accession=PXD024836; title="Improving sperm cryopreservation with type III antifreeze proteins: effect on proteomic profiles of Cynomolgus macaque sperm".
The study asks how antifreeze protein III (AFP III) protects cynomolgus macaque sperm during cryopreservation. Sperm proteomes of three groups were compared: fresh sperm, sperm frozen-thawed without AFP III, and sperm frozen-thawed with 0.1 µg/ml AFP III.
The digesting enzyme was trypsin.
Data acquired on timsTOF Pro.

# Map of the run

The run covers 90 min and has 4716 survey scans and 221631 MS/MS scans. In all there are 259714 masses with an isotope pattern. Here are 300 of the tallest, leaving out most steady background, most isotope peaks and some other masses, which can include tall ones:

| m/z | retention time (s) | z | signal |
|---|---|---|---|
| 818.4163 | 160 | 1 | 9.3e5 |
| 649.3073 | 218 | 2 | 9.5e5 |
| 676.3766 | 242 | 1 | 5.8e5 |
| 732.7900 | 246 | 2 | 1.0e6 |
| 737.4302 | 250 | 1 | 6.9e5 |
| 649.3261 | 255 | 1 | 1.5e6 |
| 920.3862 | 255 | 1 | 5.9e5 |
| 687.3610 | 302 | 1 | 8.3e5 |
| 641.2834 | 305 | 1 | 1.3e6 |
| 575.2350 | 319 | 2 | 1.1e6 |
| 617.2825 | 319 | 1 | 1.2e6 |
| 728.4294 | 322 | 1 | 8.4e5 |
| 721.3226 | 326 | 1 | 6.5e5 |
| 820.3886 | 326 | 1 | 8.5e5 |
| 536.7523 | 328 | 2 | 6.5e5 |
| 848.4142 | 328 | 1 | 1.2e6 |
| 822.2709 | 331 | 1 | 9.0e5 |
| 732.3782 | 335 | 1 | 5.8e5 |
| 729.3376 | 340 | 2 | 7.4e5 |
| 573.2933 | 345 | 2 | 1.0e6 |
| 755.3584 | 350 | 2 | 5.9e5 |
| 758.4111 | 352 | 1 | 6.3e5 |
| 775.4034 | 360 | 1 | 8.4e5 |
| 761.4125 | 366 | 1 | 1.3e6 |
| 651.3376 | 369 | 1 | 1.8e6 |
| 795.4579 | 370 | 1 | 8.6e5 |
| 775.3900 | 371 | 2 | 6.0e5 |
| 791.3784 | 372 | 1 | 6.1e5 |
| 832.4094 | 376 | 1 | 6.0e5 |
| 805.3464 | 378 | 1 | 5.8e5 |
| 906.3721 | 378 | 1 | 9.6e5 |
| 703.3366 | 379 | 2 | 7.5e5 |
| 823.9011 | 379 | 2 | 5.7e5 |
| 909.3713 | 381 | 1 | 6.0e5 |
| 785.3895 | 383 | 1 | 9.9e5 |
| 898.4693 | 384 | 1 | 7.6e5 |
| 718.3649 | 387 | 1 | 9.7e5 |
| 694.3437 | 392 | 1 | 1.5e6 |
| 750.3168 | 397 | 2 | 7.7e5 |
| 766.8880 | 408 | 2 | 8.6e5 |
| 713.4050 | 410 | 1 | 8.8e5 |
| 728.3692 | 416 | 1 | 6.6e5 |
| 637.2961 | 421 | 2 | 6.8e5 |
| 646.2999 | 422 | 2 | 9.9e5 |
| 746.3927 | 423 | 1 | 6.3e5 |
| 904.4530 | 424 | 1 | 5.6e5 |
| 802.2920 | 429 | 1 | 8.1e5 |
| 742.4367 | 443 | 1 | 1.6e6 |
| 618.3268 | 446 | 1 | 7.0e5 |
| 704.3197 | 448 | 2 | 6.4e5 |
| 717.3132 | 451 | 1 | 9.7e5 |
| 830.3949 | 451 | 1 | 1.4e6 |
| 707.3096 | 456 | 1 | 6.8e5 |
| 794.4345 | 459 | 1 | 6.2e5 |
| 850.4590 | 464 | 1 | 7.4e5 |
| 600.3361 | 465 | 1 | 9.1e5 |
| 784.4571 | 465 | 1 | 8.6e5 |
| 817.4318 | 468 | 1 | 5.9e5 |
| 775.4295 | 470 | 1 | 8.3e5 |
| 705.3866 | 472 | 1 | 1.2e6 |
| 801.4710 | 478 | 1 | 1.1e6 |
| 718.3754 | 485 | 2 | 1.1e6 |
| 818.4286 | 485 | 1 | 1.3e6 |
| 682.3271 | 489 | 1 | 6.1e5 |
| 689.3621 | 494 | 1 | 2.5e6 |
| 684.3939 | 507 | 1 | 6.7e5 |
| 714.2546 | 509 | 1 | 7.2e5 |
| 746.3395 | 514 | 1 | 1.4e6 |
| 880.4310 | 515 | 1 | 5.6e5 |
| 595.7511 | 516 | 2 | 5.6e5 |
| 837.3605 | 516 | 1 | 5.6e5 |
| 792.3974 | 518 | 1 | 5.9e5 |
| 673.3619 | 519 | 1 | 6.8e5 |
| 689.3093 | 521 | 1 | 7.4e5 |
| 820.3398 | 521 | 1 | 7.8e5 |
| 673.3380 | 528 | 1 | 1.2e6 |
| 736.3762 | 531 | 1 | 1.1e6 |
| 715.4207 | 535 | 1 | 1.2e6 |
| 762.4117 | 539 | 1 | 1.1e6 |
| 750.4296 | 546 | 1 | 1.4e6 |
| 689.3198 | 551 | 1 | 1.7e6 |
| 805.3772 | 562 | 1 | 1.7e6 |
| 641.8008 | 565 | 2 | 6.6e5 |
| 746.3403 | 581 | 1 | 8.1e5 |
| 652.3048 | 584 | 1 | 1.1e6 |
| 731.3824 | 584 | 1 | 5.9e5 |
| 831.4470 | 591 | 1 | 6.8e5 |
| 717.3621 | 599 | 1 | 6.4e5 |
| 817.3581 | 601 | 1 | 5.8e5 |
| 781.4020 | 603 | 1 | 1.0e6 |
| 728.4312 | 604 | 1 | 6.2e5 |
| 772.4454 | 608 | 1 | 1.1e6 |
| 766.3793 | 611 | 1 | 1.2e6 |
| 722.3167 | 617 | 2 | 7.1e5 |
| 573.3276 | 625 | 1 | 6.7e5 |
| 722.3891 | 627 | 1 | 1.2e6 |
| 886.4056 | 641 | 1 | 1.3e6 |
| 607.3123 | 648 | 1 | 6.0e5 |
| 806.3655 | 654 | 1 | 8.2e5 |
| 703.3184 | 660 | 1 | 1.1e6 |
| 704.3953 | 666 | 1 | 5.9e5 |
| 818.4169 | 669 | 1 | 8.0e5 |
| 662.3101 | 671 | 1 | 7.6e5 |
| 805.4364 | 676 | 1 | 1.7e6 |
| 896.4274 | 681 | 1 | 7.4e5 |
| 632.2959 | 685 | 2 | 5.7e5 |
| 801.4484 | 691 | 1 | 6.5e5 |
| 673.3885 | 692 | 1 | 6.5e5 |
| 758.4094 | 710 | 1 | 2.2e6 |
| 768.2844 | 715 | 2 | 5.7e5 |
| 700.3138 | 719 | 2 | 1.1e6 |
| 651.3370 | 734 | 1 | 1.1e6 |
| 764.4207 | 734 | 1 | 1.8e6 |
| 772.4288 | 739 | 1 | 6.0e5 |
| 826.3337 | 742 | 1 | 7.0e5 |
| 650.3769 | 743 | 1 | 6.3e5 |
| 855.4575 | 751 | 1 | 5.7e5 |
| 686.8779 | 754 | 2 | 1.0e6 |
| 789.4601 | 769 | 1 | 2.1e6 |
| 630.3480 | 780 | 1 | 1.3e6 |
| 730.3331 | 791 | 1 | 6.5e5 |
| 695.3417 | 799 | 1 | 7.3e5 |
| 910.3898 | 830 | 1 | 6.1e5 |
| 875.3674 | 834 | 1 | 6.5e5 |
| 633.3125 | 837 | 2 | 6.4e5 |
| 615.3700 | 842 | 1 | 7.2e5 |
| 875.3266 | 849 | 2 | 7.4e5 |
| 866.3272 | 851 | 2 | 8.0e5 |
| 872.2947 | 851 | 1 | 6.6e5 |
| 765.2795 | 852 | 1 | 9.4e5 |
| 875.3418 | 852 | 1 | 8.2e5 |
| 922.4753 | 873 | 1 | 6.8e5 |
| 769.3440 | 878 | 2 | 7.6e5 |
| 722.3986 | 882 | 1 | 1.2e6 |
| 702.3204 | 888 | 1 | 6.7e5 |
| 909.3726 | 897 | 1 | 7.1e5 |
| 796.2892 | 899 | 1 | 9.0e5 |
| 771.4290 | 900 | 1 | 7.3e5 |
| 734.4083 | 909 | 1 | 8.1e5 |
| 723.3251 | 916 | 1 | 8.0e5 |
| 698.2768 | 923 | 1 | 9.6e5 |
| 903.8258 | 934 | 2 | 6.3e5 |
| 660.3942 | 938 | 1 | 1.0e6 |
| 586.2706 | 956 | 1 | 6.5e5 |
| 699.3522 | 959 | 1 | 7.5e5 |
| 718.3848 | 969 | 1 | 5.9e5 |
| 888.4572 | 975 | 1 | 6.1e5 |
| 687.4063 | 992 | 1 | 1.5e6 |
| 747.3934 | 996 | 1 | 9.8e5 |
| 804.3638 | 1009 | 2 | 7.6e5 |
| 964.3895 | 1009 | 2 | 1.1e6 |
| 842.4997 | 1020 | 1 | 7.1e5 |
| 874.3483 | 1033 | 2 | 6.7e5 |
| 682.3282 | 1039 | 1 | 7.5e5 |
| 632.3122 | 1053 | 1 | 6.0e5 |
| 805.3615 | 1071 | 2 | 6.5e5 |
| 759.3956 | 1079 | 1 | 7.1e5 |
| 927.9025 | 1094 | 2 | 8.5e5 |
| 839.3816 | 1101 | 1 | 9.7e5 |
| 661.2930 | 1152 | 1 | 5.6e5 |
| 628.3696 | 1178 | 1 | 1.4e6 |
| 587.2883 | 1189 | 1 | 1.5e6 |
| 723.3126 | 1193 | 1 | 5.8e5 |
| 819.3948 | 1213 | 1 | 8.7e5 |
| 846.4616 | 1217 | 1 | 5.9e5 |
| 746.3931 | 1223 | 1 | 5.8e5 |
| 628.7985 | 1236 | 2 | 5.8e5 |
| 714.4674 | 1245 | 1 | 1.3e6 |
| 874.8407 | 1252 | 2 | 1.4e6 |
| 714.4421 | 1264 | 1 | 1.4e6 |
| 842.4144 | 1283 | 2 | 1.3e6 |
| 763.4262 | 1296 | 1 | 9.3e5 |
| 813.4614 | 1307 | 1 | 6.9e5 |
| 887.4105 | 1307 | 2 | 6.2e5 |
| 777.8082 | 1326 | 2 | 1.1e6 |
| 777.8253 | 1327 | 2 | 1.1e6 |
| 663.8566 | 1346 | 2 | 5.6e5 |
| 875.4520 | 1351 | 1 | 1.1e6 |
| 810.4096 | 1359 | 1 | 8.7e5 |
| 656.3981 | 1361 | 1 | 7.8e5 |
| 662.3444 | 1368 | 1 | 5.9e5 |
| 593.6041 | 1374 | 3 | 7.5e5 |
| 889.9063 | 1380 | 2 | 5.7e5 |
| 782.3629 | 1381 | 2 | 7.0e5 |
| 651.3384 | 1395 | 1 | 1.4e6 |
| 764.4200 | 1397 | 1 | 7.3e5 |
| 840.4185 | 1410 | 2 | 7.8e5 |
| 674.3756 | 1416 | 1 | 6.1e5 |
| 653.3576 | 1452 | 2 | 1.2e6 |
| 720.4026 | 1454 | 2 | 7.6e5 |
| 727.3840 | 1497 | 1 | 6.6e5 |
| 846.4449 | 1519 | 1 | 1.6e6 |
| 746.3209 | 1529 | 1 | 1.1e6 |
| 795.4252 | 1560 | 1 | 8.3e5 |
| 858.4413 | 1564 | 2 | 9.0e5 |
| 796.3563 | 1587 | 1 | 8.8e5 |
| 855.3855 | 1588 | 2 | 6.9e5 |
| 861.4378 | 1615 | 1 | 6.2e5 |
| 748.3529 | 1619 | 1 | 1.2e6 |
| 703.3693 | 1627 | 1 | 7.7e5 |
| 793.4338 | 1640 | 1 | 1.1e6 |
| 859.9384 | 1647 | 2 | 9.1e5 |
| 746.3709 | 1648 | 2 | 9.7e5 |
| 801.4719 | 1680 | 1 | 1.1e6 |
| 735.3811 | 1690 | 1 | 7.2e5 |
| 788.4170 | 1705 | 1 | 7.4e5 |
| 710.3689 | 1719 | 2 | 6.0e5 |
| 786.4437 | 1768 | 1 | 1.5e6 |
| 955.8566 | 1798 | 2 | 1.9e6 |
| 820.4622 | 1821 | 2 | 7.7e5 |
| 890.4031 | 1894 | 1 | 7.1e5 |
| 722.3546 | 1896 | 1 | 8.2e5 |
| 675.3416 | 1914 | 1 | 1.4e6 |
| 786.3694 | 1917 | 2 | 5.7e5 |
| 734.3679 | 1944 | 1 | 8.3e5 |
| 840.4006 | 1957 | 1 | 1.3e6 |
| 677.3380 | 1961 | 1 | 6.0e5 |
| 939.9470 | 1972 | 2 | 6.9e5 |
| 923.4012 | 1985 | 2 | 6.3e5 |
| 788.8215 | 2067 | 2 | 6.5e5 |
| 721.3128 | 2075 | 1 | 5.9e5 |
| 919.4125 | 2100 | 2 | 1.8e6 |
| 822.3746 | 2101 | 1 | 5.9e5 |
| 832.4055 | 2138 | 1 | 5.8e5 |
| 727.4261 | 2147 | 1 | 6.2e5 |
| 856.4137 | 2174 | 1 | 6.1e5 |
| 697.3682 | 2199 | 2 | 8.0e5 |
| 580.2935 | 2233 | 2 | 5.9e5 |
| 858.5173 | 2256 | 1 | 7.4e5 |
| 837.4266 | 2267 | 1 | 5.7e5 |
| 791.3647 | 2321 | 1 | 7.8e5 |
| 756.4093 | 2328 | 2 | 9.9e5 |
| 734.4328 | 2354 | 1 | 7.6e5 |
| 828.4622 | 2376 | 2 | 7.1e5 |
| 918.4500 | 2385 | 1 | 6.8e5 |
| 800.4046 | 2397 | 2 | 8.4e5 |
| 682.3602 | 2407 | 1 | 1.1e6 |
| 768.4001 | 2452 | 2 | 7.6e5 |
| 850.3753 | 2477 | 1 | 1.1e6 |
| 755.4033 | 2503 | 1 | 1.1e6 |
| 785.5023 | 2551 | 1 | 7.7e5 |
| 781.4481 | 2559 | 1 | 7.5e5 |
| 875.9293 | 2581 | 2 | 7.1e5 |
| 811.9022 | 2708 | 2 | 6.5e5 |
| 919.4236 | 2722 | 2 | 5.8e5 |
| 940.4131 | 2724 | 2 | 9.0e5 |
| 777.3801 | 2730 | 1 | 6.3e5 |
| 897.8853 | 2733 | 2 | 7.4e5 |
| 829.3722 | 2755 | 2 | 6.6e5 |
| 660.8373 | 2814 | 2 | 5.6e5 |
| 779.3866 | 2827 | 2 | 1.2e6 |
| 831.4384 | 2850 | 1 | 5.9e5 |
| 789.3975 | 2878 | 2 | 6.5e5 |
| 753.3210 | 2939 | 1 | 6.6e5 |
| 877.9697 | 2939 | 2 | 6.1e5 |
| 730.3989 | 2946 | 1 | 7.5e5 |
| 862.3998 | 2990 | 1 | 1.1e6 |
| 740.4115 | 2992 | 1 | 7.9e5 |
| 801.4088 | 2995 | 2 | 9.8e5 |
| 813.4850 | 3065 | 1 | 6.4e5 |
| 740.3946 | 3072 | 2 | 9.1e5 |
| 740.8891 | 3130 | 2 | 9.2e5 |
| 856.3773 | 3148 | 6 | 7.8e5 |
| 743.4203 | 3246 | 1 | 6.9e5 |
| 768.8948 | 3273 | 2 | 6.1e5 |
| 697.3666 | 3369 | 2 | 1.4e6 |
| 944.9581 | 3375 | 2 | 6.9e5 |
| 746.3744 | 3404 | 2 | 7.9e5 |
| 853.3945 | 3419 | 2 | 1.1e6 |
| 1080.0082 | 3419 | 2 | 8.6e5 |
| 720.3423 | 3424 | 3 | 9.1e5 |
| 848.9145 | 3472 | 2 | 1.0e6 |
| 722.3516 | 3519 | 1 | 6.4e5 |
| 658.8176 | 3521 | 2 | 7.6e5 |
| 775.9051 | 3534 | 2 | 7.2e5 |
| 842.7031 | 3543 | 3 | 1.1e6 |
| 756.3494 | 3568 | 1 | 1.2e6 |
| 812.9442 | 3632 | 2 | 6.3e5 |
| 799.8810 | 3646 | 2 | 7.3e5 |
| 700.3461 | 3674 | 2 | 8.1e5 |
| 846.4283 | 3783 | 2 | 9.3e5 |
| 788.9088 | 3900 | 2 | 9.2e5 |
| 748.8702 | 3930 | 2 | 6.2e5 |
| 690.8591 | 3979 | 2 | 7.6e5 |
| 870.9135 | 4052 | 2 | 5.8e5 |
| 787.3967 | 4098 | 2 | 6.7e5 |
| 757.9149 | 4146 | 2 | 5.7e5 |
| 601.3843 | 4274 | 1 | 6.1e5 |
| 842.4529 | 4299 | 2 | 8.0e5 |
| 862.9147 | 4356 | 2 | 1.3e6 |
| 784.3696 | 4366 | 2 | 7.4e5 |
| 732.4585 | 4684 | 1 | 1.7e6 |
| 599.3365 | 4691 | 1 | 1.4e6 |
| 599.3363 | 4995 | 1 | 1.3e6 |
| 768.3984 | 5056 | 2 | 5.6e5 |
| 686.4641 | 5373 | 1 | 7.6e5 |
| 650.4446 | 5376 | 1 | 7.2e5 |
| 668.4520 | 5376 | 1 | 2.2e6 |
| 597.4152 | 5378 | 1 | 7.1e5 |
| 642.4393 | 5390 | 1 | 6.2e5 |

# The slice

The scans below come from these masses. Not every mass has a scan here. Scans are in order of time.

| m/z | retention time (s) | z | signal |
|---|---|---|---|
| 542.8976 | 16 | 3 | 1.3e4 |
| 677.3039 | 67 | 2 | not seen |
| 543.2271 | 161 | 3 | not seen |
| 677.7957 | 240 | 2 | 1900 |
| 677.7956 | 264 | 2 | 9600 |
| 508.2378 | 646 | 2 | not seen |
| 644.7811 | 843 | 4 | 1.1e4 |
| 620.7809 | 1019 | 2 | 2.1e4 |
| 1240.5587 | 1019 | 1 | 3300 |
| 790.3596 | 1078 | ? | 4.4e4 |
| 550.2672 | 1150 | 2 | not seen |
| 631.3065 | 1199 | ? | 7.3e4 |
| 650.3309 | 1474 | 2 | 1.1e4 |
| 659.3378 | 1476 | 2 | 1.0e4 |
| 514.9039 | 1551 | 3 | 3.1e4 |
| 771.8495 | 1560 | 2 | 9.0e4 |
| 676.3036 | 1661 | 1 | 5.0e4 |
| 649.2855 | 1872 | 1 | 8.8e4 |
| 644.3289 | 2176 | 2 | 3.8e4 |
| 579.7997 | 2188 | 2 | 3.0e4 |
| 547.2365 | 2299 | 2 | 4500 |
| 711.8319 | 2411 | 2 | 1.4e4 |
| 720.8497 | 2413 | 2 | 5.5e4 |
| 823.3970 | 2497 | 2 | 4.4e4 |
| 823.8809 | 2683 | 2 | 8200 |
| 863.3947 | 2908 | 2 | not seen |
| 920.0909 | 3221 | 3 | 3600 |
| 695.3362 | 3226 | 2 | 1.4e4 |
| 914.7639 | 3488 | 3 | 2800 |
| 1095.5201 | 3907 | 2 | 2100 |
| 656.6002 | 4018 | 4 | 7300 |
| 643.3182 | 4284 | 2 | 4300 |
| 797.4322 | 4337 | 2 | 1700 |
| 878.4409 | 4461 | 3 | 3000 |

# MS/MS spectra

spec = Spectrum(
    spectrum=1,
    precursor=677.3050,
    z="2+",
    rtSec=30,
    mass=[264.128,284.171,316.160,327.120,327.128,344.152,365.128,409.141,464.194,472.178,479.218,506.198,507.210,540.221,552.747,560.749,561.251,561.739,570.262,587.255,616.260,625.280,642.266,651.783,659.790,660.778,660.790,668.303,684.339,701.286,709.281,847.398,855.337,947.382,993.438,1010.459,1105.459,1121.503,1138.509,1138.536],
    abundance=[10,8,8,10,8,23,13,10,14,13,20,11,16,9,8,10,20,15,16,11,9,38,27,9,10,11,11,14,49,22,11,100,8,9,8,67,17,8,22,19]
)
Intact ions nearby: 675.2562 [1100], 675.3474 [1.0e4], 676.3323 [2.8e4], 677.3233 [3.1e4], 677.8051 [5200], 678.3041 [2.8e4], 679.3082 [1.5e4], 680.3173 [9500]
Peak labels:
y2 284.171
y6 684.339
y7 847.398
y8 1010.459
y9 1138.536
b3 344.152
b4 507.210
y8-NH3 993.438
y9-NH3 1121.503
y9-H2O^2 560.749
y9-NH3^2 561.251
y10-NH3^2 625.280
b3-NH3 327.128
a3 316.160
a4 479.218
precursor-H2O^2 668.303
Rank 1: SQQYYSNAQHK
Probability correct: 0.99

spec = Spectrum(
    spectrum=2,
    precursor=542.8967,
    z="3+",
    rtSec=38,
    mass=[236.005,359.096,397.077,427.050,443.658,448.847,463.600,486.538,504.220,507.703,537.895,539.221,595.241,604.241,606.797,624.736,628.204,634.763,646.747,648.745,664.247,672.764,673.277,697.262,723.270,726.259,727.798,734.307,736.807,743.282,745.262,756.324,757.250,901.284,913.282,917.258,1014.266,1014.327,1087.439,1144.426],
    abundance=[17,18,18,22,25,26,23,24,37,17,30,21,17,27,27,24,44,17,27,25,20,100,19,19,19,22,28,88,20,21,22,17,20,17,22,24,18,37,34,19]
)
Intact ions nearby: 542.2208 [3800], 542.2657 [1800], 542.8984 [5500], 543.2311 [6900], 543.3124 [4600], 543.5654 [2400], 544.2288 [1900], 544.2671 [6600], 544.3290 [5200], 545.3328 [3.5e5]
Peak labels:
y6 734.307
y9 1087.439
y11^2 672.764
y11^3 448.847
y12^2 736.807
b7 756.324
b9^2 504.220
b11^2 648.745
y11-NH3^2 664.247
y12-H2O^2 727.798
Rank 1: GPKPC(+57.02)TDHNC(+57.02)EPSK
Probability correct: 0.90

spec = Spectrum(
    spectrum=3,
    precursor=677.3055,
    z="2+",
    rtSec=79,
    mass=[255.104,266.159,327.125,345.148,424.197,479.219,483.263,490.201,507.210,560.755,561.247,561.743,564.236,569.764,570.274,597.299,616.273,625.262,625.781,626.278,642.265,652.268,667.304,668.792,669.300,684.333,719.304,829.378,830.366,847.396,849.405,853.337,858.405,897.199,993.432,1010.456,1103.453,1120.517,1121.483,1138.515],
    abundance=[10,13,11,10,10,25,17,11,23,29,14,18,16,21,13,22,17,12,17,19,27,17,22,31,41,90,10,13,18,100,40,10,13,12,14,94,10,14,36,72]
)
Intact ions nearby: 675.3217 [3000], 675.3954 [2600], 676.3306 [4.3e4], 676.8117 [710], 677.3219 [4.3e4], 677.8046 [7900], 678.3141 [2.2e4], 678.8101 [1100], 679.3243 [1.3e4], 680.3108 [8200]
Same precursor as scan 1. The peaks in common include that scan's b4, y6, y7, y8 and y9.
Peak labels:
y4 483.263
y5 597.299
y6 684.333
y7 847.396
y7^2 424.197
y8 1010.456
y9 1138.515
y9^2 569.764
b4 507.210
y2-H2O 266.159
y6-NH3 667.304
y7-H2O 829.378
y7-NH3 830.366
y8-NH3 993.432
y9-H2O 1120.517
y9-NH3 1121.483
y9-H2O^2 560.755
y9-NH3^2 561.247
b3-NH3 327.125
b5-H2O 652.268
b7-H2O 853.337
a4 479.219
precursor-NH3^2 668.792
precursor-NH3^2 13C 669.300
Rank 1: SQQYYSNAQHK
Probability correct: 0.99

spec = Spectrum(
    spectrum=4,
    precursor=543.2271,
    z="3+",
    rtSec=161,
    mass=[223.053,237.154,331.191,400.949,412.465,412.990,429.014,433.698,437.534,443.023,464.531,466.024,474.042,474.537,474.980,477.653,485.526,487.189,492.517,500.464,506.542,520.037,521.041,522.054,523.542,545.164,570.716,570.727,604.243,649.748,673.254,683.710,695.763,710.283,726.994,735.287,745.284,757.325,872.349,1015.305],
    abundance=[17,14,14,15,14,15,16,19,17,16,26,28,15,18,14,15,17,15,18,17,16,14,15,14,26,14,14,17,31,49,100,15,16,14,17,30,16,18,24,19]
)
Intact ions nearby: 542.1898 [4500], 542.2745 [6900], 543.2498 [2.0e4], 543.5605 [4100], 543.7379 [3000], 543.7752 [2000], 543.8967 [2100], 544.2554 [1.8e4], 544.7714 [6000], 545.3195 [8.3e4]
Peak labels:
y3 331.191
y6 735.287
y7 872.349
y11^2 673.254
Rank 1: GPKPC(+57.02)TDHN(+0.98)C(+57.02)EPSK
Probability correct: 0.55

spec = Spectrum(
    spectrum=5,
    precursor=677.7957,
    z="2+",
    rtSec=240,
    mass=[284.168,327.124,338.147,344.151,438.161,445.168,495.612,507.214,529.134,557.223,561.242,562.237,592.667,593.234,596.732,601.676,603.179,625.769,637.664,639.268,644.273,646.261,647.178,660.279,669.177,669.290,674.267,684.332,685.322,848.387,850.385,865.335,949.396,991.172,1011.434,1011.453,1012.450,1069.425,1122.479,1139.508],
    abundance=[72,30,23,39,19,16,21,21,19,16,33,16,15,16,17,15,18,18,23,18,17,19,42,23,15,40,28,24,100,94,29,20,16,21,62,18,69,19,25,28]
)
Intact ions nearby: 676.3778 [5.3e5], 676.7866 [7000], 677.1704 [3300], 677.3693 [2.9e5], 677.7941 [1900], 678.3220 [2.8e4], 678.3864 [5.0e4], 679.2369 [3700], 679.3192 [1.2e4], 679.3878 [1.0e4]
Compared with scan 3, the neutral mass is about 0.98 Da heavier. Shared peaks include that scan's b4. Shifted by that mass: that scan's y6 to 685.322, y7 to 848.387, y8 to 1011.453, y9 to 1139.508.
Peak labels:
y2 284.168
y6 685.322
y7 848.387
y8 1011.453
y9 1139.508
b3 344.151
b4 507.214
y9-NH3 1122.479
y9-H2O^2 561.242
y10-NH3^2 625.769
b3-NH3 327.124
precursor-NH3^2 669.290
Rank 1: SQQYYSNAQ(+0.98)HK
Probability correct: 0.55
Lower-ranked matches: SQQYYSN(+0.98)AQHK, 0.40

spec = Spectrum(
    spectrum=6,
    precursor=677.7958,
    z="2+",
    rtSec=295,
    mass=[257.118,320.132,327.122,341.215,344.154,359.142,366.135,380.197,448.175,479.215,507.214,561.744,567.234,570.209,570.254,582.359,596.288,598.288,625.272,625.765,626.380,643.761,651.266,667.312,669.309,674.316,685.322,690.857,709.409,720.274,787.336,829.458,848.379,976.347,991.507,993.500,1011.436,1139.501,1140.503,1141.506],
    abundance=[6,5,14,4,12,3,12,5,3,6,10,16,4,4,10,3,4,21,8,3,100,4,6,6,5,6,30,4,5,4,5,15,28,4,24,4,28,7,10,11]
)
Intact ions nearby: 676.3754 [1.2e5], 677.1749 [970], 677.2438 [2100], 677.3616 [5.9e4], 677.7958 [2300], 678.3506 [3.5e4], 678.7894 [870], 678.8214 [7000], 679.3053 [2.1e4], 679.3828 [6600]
Against scan 3, the neutral mass is about 0.98 Da heavier. Recurring here: scan 3's b4. Shifted by that mass: scan 3's y5 to 598.288, y6 to 685.322, y7 to 848.379, y8 to 1011.436, y9 to 1139.501.
Peak labels:
y5 598.288
y6 685.322
y7 848.379
y8 1011.436
y9 1139.501
y9^2 570.254
b3 344.154
b4 507.214
y6-H2O 667.312
y9-NH3^2 561.744
y10-H2O^2 625.272
y10-NH3^2 625.765
Rank 1: SQQYYSN(+0.98)AQHK
Probability correct: 0.55
Lower-ranked matches: SQQYYSNAQ(+0.98)HK, 0.30

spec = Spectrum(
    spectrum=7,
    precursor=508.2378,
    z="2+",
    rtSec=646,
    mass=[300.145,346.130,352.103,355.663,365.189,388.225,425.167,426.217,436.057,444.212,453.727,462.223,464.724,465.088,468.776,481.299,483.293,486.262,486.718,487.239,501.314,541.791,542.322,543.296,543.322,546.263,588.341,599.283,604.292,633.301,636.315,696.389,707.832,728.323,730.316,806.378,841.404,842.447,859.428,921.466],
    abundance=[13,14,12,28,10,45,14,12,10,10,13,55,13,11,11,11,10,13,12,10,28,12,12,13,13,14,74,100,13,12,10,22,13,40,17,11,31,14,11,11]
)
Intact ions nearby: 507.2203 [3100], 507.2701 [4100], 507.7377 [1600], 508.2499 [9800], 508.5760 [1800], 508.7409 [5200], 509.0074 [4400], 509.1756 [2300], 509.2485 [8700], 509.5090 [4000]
Peak labels:
y4 462.223
y5 599.283
y5^2 300.145
y6 728.323
y7 841.404
y8^2 464.724
y4-H2O 444.212
y6-H2O^2 355.663
Rank 1: SSLEHESAR
Probability correct: 0.99

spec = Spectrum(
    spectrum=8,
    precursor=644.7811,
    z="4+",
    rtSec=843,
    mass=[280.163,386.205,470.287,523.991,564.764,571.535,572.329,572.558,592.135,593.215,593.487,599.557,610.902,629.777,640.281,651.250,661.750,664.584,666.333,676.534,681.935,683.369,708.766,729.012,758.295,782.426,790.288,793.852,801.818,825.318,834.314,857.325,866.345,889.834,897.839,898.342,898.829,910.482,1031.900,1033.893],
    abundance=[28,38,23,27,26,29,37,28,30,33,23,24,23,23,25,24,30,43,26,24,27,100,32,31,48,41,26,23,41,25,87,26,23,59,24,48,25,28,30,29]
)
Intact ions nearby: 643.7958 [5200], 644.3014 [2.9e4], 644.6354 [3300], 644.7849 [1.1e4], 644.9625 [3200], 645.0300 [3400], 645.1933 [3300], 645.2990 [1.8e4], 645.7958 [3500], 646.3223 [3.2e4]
Peak labels:
y7 866.345
y11^2 708.766
y12^2 790.288
y14^2 897.839
b7 683.369
b8 782.426
b9 910.482
y12-CH4SO^2 758.295
y13-NH3^2 825.318
b3-H2O 280.163
b7-NH3 666.333
precursor-H2O^4 640.281
y14^2 13C 898.342
Rank 1: PISSIGQVQSYM(+15.99)EHHC(+57.02)NNSTDR
Probability correct: 0.60

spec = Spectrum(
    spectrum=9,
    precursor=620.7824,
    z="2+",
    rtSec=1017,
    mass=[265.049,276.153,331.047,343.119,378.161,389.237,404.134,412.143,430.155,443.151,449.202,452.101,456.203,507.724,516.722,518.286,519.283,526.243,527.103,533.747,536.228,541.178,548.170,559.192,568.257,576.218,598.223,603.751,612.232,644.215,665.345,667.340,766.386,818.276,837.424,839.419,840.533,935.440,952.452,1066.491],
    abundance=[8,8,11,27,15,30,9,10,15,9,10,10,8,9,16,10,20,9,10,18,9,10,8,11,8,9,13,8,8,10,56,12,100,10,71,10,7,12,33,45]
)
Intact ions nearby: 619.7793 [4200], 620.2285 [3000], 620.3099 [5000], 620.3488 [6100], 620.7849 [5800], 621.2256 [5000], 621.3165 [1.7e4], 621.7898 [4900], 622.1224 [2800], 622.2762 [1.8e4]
Peak labels:
y2 276.153
y3 389.237
y4 518.286
y5 665.345
y6 766.386
y7 837.424
y8 952.452
y9 1066.491
y9^2 533.747
b4 404.134
b6 576.218
y8-NH3 935.440
y10-H2O^2 568.257
b6-NH3 559.192
internal TFE 378.161
Rank 1: SSNDATFEIEK
Probability correct: 0.99

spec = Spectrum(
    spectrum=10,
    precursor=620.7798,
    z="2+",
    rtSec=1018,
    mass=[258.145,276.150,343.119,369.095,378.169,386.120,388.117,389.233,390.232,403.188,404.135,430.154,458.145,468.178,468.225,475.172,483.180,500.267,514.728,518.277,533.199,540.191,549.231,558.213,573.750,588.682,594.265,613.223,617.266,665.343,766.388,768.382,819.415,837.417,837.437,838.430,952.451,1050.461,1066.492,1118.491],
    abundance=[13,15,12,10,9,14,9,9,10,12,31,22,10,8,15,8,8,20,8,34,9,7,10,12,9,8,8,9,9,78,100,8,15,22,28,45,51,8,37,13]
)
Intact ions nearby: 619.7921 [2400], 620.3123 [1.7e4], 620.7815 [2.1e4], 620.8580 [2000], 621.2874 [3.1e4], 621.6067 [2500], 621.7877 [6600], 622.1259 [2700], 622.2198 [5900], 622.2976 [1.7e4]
Same precursor as scan 9 and at about the same time. The peaks in common include that scan's y2, y3, y4, y5, y6, y7, y8 and y9.
Peak labels:
y2 276.150
y3 389.233
y4 518.277
y5 665.343
y6 766.388
y7 837.417
y8 952.451
y9 1066.492
b4 404.135
b5 475.172
y2-H2O 258.145
y4-H2O 500.267
y7-H2O 819.415
b5-NH3 458.145
b6-H2O 558.213
Rank 1: SSNDATFEIEK
Probability correct: 0.99

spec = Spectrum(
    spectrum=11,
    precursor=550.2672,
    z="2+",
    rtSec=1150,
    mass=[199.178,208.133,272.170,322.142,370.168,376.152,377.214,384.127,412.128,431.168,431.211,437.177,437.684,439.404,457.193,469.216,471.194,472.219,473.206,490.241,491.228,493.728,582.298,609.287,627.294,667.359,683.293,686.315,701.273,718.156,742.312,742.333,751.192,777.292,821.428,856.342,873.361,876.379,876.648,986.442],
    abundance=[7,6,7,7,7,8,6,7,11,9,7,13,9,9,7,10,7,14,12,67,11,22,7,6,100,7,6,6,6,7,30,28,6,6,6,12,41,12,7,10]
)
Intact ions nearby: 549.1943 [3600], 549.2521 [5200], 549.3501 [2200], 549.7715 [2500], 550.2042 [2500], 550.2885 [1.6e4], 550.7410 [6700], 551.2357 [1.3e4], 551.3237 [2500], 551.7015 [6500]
Peak labels:
y4 490.241
y5 627.294
y6 742.333
y7 873.361
y7^2 437.177
y8 986.442
y8^2 493.728
y4-NH3 473.206
y5-H2O 609.287
y7-NH3 856.342
a2 199.178
Rank 1: LIMDHPSMR
Probability correct: 0.99

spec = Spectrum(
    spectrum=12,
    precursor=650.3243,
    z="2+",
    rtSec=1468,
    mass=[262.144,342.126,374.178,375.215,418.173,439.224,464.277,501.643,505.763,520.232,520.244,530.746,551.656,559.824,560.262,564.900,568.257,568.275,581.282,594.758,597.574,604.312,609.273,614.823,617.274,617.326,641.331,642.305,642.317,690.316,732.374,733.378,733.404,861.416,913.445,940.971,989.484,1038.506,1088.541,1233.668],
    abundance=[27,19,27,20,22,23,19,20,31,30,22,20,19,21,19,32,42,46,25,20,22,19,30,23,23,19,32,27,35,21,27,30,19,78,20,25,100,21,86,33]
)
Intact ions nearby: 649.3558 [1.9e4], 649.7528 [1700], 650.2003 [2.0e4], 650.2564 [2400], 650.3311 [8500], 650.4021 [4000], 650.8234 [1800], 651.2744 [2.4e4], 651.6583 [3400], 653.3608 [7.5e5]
Peak labels:
y2 262.144
y4 520.232
y6 732.374
y7 861.416
y8 989.484
y9 1088.541
b4 439.224
b5 568.275
b9 1038.506
precursor-H2O^2 641.331
Rank 1: QT(-18.01)VQEVIEESR
Probability correct: 0.85

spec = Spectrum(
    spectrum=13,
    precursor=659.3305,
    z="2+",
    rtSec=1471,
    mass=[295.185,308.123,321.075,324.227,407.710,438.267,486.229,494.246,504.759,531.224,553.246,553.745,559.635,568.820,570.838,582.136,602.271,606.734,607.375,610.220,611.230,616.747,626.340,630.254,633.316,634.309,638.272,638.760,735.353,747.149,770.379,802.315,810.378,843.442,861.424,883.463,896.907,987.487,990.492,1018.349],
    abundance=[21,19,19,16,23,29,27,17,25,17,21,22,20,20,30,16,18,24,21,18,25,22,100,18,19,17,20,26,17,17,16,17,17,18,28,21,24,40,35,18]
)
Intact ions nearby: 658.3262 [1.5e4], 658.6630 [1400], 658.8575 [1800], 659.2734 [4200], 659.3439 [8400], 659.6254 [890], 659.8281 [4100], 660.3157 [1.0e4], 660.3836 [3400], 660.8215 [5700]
Peak labels:
y5 633.316
y7 861.424
Rank 1: QTVQEVIEESR
Probability correct: 0.55
Lower-ranked matches: QVDLLNAEQMR via the M+1 peak, 0.10

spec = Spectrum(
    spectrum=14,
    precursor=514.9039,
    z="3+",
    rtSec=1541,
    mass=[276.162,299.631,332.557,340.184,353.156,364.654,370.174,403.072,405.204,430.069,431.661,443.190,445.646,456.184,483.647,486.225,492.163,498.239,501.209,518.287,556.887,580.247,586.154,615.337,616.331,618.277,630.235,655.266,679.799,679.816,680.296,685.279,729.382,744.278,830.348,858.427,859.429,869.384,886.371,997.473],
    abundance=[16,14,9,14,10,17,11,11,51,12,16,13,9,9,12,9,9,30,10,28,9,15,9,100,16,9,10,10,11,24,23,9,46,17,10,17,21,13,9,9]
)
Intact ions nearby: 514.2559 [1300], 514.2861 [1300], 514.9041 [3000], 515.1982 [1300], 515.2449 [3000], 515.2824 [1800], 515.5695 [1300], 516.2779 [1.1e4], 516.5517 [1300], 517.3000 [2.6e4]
Peak labels:
y2 276.162
y3 405.204
y4 518.287
y5 615.337
y6 729.382
y7 858.427
y8^2 498.239
y11^2 679.816
b6 685.279
b8-NH3^2 456.184
internal PLE 340.184
Rank 1: SPDFTHENPLETR
Probability correct: 0.99

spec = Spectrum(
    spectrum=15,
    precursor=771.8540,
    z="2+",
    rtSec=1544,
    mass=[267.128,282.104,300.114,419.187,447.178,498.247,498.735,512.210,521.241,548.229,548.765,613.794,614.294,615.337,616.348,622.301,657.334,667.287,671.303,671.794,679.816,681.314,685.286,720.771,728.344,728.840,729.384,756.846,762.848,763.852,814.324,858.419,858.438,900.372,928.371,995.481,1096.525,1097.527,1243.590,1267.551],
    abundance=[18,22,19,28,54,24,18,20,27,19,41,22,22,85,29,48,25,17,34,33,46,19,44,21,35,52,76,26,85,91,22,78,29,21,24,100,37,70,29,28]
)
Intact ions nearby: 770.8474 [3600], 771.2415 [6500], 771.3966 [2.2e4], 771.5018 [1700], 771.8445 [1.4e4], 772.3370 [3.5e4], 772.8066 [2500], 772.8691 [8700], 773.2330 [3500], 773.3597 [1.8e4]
Same neutral mass as scan 14, at another charge and at about the same time. The peaks in common include that scan's b6, y5, y6, y7, y8^2 and y11^2.
Peak labels:
y5 615.337
y6 729.384
y7 858.438
y8 995.481
y8^2 498.247
y9 1096.525
y9^2 548.765
y10 1243.590
y10^2 622.301
y11^2 679.816
y12^2 728.344
b3 300.114
b4 447.178
b5 548.229
b6 685.286
b7 814.324
b8 928.371
b11 1267.551
y10-NH3^2 613.794
y11-NH3^2 671.303
b3-H2O 282.104
b6-H2O 667.287
a4 419.187
a8 900.372
precursor-H2O^2 762.848
y10-NH3^2 13C 614.294
y12^2 13C 728.840
Rank 1: SPDFTHENPLETR
Probability correct: 0.99

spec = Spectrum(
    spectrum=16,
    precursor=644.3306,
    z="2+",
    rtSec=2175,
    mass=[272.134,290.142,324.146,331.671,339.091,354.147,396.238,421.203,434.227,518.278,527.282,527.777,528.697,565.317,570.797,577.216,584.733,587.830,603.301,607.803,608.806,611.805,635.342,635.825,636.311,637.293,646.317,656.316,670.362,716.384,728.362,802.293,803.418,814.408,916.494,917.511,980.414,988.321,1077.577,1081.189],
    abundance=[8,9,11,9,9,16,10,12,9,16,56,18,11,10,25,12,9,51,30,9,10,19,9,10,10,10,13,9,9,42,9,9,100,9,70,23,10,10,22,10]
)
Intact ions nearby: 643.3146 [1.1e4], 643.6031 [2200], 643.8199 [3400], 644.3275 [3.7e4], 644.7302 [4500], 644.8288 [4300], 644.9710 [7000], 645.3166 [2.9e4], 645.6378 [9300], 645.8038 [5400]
Peak labels:
y2 290.142
y5 603.301
y6 716.384
y7 803.418
y8 916.494
y9^2 527.282
y10^2 570.797
y2-H2O 272.134
y9-H2O^2 518.278
Rank 1: FSHLSLELADR
Probability correct: 0.99

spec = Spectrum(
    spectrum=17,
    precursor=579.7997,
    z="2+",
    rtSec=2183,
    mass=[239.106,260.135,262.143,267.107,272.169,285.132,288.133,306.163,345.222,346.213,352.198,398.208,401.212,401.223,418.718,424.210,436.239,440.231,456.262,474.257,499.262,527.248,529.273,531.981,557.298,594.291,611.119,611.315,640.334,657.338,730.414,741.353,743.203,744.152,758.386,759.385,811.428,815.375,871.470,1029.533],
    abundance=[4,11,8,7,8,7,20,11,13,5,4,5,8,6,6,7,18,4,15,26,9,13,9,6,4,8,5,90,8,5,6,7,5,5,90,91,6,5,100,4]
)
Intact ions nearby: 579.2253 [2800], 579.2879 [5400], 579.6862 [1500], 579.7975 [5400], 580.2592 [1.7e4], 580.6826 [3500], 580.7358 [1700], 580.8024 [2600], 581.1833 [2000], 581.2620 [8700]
Peak labels:
y3 345.222
y4 474.257
y5 611.315
y5^2 306.163
y6 758.386
y7 871.470
y7^2 436.239
y8^2 529.273
b2 288.133
b3 401.223
y4-H2O 456.262
y5-NH3 594.291
y6-NH3 741.353
a2 260.135
internal HE 267.107
internal FH 285.132
Rank 1: TWLFHEIGR
Probability correct: 0.99

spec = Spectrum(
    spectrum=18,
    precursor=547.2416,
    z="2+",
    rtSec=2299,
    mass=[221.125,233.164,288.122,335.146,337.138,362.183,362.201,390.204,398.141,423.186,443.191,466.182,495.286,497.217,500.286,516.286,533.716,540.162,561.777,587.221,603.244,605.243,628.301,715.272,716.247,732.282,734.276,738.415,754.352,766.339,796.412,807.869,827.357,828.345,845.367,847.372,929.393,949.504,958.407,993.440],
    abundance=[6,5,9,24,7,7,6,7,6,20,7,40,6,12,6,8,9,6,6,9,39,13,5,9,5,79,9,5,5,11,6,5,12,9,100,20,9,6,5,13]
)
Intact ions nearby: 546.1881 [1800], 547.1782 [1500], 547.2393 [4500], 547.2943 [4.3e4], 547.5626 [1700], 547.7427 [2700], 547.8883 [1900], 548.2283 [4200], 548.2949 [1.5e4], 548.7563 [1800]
Peak labels:
y2 335.146
y3 466.182
y4 603.244
y5 732.282
y6 845.367
y6^2 423.186
b3 362.201
b5 628.301
y6-H2O 827.357
y6-NH3 828.345
a2 221.125
Rank 1: TFLEHMC(+57.02)R
Probability correct: 0.99

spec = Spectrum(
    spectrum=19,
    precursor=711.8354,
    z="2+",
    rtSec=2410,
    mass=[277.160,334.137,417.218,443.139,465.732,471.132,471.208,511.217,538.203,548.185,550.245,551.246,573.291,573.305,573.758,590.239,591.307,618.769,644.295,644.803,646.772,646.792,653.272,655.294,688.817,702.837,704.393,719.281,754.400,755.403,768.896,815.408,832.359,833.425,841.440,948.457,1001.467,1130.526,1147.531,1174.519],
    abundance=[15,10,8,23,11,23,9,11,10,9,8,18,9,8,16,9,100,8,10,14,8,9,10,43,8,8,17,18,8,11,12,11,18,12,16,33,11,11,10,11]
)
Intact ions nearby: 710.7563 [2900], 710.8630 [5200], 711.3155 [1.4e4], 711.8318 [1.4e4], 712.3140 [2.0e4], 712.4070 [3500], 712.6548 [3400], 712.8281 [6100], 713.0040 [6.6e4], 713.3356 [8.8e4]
Peak labels:
y5 591.307
y6 704.393
y7 833.425
y7^2 417.218
y8 948.457
y10^2 573.758
y11^2 655.294
b5 590.239
b6 719.281
b7 832.359
y5-H2O 573.305
y8-H2O^2 465.732
precursor-H2O^2 702.837
internal S(-18.01)EDE 443.139
Rank 1: LYS(-18.01)EDELPAEFK
Probability correct: 0.50
Lower-ranked matches: LYSE(-18.01)DELPAEFK, 0.35

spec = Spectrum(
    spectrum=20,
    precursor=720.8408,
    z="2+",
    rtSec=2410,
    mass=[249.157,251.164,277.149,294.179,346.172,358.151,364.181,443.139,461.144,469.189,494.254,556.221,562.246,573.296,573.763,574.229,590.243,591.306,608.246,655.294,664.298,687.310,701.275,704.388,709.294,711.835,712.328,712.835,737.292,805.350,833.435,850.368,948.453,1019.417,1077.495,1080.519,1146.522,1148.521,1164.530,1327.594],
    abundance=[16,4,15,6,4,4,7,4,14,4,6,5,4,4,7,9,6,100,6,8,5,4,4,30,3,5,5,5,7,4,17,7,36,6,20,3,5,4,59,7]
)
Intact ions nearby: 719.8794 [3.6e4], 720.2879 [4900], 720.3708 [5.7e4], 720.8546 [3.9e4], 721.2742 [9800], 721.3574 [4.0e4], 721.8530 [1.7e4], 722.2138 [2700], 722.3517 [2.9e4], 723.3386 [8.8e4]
Peak labels:
y2 294.179
y4 494.254
y5 591.306
y6 704.388
y7 833.435
y8 948.453
y9 1077.495
y10 1164.530
y11 1327.594
y11^2 664.298
b2 277.149
b3 364.181
b5 608.246
b6 737.292
b7 850.368
y5-H2O 573.296
y10-H2O 1146.522
y10-H2O^2 573.763
y11-H2O^2 655.294
b3-H2O 346.172
b5-H2O 590.243
a2 249.157
a6 709.294
precursor-H2O^2 711.835
precursor-NH3^2 712.328
internal SEDE 461.144
precursor-NH3^2 13C 712.835
Rank 1: LYSEDELPAEFK
Probability correct: 0.99

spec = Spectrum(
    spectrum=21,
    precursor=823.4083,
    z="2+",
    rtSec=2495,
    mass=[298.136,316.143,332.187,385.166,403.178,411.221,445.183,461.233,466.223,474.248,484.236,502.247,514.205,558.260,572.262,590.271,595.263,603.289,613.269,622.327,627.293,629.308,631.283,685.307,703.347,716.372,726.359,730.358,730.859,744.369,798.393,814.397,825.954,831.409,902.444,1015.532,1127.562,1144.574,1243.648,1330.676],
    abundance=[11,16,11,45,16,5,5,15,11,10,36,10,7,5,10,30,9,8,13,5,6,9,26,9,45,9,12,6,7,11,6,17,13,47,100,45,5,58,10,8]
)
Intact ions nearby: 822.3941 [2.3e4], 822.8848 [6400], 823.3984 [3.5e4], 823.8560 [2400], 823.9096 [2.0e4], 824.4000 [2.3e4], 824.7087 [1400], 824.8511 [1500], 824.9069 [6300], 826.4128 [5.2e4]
Peak labels:
y3 332.187
y4 461.233
y5 590.271
y6 703.347
y7 831.409
y8 902.444
y9 1015.532
y10 1144.574
y11 1243.648
y11^2 622.327
y12 1330.676
y13^2 730.358
b3 316.143
b4 403.178
b5 502.247
b6 631.283
b7 744.369
y5-H2O 572.262
y10-NH3 1127.562
b3-H2O 298.136
b4-H2O 385.166
b5-H2O 484.236
b6-H2O 613.269
b7-H2O 726.359
a5 474.248
a6 603.289
a7 716.372
precursor-H2O^2 814.397
y13^2 13C 730.859
Rank 1: SVESVELAQLEENAK
Probability correct: 0.99

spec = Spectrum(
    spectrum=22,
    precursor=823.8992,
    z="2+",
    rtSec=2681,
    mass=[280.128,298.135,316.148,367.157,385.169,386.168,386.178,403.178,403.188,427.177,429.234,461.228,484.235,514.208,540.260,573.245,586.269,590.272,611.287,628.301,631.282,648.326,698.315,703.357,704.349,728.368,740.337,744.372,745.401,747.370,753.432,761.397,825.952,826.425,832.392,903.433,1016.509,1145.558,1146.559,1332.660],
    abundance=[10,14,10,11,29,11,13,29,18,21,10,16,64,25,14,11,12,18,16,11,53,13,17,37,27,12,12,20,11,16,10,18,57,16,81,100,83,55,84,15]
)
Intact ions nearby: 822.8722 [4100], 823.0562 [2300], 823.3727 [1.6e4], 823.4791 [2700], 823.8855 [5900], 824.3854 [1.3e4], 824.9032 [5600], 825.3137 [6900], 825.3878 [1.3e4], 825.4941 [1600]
Relative to scan 21, this peptide measures about 0.98 Da heavier. The peaks in common include scan 21's b3, b4, b6, b7, y4, y5 and y6. Shifted by that mass: that scan's y7 to 832.392, y8 to 903.433, y9 to 1016.509, y10 to 1145.558.
Peak labels:
y4 461.228
y5 590.272
y6 703.357
y7 832.392
y8 903.433
y9 1016.509
y10 1145.558
b3 316.148
b4 403.178
b6 631.282
b7 744.372
y5-NH3 573.245
b3-H2O 298.135
b4-H2O 385.169
b5-H2O 484.235
Rank 1: SVESVELAQ(+0.98)LEENAK
Probability correct: 0.99

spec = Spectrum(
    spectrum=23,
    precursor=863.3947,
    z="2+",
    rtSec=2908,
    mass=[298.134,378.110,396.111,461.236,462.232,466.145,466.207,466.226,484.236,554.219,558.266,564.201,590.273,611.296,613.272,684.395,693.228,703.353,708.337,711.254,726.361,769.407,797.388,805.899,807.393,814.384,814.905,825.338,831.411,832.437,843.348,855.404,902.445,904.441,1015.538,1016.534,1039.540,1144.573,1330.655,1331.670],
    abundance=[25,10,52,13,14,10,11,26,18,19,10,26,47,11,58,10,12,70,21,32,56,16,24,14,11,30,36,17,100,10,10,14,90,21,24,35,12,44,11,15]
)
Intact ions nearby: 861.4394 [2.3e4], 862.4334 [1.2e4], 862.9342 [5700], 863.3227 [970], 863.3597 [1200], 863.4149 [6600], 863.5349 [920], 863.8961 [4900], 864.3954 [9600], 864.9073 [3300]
Compared with scan 21, the neutral mass is about 79.97 Da heavier. Shared peaks include scan 21's y4, y5, y6, y7, y8, y9, y10 and y12. Moved by the same mass: scan 21's b3 to 396.111, b6 to 711.254.
Peak labels:
y4 461.236
y5 590.273
y6 703.353
y7 831.411
y8 902.445
y9 1015.538
y10 1144.573
y12 1330.655
b3 396.111
b6 711.254
y7-NH3 814.384
b3-H3PO4 298.134
b5-H3PO4 484.236
b5-H2O 564.201
b6-H3PO4 613.272
b7-H3PO4 726.361
b8-H3PO4 797.388
Rank 1: S(+79.97)VESVELAQLEENAK
Probability correct: 0.95

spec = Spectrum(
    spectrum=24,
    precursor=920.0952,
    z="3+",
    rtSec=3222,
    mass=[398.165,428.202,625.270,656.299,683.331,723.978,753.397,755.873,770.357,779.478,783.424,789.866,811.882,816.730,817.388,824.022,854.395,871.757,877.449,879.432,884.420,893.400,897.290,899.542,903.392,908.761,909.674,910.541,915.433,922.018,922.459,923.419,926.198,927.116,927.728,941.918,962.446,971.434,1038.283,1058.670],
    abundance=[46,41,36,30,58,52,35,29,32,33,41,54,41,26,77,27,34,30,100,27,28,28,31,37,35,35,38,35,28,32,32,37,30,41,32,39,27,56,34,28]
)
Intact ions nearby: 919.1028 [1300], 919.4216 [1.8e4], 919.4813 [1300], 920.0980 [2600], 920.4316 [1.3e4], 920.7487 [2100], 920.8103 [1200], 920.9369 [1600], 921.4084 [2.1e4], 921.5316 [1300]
Peak labels: nothing assigned
Rank 1: no reliable match

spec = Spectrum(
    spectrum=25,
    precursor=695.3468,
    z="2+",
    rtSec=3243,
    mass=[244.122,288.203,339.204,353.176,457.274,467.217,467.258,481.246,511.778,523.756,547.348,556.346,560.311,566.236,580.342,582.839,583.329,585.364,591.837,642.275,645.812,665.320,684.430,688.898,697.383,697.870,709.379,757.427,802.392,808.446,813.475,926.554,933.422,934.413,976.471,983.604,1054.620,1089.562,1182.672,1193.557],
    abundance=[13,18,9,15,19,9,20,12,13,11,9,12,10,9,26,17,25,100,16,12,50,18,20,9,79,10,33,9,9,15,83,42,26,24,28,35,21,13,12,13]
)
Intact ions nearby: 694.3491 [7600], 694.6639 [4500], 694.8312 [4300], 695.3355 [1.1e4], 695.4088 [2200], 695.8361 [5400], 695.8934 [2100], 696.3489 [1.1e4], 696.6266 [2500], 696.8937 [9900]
Peak labels:
y2 288.203
y5 665.320
y6 802.392
y7 933.422
y7^2 467.217
y8^2 523.756
y9 1193.557
y10^2 645.812
b4 457.274
Rank 1: VPFLMHDFDLR
Probability correct: 0.99

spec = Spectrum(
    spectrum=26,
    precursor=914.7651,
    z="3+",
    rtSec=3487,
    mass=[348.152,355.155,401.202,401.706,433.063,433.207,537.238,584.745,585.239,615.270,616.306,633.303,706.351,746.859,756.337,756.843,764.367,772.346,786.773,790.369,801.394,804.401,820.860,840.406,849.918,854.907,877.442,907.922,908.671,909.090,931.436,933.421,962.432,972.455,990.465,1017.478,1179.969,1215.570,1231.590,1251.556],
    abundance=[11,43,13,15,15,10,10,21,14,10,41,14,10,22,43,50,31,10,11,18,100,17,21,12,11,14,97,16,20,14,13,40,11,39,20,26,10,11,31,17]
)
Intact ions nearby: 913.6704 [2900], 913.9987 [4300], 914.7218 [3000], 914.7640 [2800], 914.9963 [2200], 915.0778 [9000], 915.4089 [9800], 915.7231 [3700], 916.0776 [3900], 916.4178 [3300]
Peak labels:
y5 633.303
y7 801.394
y7^2 401.202
y9 1017.478
y11 1251.556
y13^2 756.337
y14^2 820.860
y16^2 933.421
b5 537.238
b7 764.367
b8 877.442
b11 1231.590
b11^2 616.306
b15-NH3^2 854.907
b17-H2O^2 962.432
precursor-NH3^3 909.090
internal PYS 348.152
internal PQE 355.155
internal PQEPY 615.270
y13^2 13C 756.843
Rank 1: NHN(+0.98)GLLNLPQEPYSFSEPAQQAMR
Probability correct: 0.70
Lower-ranked matches: N(+0.98)HNGLLNLPQEPYSFSEPAQQAMR, 0.15

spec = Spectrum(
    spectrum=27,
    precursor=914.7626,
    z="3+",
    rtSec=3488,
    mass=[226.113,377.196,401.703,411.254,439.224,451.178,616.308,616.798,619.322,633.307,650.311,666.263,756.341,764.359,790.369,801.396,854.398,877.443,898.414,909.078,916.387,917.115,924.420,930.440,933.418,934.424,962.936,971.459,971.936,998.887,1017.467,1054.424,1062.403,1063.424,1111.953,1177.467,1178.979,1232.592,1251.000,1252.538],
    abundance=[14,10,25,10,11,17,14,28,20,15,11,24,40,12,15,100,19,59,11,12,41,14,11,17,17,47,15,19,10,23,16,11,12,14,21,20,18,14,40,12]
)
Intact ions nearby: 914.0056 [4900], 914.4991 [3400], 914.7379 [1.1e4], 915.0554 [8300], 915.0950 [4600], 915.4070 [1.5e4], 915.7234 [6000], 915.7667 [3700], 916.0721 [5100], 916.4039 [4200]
Peak labels:
y3 377.196
y5 633.307
y7 801.396
y8 930.440
y9 1017.467
y13^2 756.341
y16^2 933.418
b6 650.311
b7 764.359
b8 877.443
b8^2 439.224
b11^2 616.308
y16-H2O^2 924.420
b15-H2O^2 854.398
b16-NH3^2 898.414
b17-NH3^2 962.936
precursor-NH3^3 909.078
internal SFSE 451.178
Rank 1: NHN(+0.98)GLLNLPQEPYSFSEPAQQAMR
Probability correct: 0.65
Lower-ranked matches: N(+0.98)HNGLLNLPQEPYSFSEPAQQAMR, 0.20

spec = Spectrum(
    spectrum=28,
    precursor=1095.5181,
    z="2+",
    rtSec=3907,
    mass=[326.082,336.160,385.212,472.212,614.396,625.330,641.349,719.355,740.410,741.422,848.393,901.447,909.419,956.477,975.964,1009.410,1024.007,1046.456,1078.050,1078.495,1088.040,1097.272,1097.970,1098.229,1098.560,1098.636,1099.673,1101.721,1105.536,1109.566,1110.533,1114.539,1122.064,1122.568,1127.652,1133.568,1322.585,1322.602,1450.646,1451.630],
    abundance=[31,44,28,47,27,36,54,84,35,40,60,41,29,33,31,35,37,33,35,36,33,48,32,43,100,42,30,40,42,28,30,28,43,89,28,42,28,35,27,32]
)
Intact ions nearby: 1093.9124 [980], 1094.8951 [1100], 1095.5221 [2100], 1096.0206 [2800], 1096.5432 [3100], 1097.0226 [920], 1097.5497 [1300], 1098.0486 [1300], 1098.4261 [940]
Peak labels:
y6 719.355
y7 848.393
y11 1322.585
y12 1450.646
b6 641.349
b7 740.410
y16-NH3^2 909.419
Rank 1: ELLGDIVQNC(+57.02)SLEDSQIEK
Probability correct: 0.85

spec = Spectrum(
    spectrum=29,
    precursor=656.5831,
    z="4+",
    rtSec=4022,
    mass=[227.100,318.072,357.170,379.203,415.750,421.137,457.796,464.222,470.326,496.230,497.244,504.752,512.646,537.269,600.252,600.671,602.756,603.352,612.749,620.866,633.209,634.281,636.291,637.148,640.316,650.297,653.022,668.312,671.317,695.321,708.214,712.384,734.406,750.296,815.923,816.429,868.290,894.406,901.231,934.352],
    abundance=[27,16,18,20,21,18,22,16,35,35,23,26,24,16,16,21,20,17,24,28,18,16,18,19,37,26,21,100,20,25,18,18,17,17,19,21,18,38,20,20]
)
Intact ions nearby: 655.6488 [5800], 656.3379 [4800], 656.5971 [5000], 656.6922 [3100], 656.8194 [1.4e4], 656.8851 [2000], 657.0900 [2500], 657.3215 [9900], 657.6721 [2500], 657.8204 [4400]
Peak labels:
y4 470.326
y10^2 603.352
y12^2 734.406
y13^2 815.923
b5 537.269
b6 668.312
b8 894.406
b9^2 497.244
b11^2 636.291
b6-H2O 650.297
a6 640.316
internal LHQ 379.203
y13^2 13C 816.429
Rank 1: TLHQGMPEVYN(+0.98)FDFITMKPILK
Probability correct: 0.80

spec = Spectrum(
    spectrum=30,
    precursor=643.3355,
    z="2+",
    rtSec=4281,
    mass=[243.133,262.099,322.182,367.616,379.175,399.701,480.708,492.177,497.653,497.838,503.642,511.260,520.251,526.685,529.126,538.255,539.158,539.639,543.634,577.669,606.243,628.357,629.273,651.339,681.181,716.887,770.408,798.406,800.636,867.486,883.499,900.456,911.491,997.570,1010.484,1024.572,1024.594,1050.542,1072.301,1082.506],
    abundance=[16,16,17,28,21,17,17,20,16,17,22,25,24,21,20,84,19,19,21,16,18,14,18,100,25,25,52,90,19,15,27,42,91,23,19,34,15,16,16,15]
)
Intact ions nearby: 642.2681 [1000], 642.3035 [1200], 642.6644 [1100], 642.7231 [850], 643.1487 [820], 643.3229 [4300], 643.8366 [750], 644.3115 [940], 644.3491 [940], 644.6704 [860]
Peak labels:
y2 262.099
b5 538.255
b6 651.339
b7 798.406
b8 911.491
b9 1024.572
b5-H2O 520.251
a7 770.408
a8 883.499
internal HAI 322.182
Rank 1: DLTHAIFILEN
Probability correct: 0.99

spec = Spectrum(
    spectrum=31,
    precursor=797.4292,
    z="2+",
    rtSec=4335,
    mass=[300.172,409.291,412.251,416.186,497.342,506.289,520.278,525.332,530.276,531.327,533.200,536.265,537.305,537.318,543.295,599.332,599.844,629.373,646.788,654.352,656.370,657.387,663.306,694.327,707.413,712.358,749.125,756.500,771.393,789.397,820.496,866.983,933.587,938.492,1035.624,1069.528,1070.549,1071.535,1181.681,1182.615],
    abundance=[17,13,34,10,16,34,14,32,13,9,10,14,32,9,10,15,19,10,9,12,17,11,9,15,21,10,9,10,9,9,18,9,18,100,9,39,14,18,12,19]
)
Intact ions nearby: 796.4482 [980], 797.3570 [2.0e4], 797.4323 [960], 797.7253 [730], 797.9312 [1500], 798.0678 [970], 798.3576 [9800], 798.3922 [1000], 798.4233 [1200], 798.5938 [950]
Peak labels:
y4 506.289
y8 938.492
y9 1069.528
y10 1182.615
b5 412.251
b6 525.332
b7 656.370
b11-H2O 1070.549
a6 497.342
Rank 1: GGLAIIMPTFSPYVK
Probability correct: 0.85

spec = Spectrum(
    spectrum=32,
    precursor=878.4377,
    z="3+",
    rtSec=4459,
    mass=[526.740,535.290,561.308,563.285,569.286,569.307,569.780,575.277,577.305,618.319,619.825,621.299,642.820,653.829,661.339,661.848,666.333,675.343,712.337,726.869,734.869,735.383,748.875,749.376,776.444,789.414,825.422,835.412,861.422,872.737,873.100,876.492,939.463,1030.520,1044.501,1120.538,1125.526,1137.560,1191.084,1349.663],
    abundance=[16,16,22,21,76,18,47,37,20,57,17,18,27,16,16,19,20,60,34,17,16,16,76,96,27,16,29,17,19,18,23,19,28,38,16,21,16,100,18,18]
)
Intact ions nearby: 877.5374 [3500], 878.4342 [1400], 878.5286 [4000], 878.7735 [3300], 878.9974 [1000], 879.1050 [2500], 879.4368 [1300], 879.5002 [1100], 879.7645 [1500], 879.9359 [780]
Peak labels:
y5 575.277
y6 712.337
y7 825.422
y8 939.463
y10 1137.560
y10^2 569.286
y11^2 642.820
b6 577.305
b9 876.492
b12^2 618.319
b13 1349.663
b13^2 675.343
b14^2 748.875
y10-NH3 1120.538
b13-H2O^2 666.333
internal PTNLH 563.285
b14^2 13C 749.376
Rank 1: AALPSHVVTMLDNFPTNLHPMSQL
Probability correct: 0.90

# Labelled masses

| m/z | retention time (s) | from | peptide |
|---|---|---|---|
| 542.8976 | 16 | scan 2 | GPKPC(+57.02)TDHNC(+57.02)EPSK |
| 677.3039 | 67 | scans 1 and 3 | SQQYYSNAQHK |
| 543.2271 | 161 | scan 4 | GPKPC(+57.02)TDHN(+0.98)C(+57.02)EPSK (uncertain) |
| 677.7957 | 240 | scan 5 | SQQYYSNAQ(+0.98)HK (site uncertain) |
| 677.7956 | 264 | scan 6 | SQQYYSN(+0.98)AQHK (site uncertain) |
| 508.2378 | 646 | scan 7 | SSLEHESAR |
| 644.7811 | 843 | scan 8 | PISSIGQVQSYM(+15.99)EHHC(+57.02)NNSTDR (uncertain) |
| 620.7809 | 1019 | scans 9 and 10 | SSNDATFEIEK |
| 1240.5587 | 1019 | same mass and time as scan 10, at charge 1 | SSNDATFEIEK |
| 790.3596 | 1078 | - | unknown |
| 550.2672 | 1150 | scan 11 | LIMDHPSMR |
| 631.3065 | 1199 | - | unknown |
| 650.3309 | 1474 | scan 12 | QT(-18.01)VQEVIEESR |
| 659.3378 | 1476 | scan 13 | QTVQEVIEESR (uncertain) |
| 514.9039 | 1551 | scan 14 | SPDFTHENPLETR |
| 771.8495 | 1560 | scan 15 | SPDFTHENPLETR |
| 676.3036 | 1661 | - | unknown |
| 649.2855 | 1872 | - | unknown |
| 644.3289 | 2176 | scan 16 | FSHLSLELADR |
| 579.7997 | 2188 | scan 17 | TWLFHEIGR |
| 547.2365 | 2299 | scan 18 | TFLEHMC(+57.02)R |
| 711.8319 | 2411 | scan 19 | LYS(-18.01)EDELPAEFK (site uncertain) |
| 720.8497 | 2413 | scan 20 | LYSEDELPAEFK |
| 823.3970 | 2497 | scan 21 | SVESVELAQLEENAK |
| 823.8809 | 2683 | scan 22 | SVESVELAQ(+0.98)LEENAK |
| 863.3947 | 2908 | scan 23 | S(+79.97)VESVELAQLEENAK |
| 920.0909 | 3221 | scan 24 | unknown |
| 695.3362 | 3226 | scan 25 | VPFLMHDFDLR |
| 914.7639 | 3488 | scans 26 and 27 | NHN(+0.98)GLLNLPQEPYSFSEPAQQAMR (site uncertain) |
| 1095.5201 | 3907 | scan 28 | ELLGDIVQNC(+57.02)SLEDSQIEK |
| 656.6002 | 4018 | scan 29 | TLHQGMPEVYN(+0.98)FDFITMKPILK (uncertain) |
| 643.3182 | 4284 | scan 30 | DLTHAIFILEN |
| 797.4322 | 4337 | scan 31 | GGLAIIMPTFSPYVK |
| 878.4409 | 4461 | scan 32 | AALPSHVVTMLDNFPTNLHPMSQL |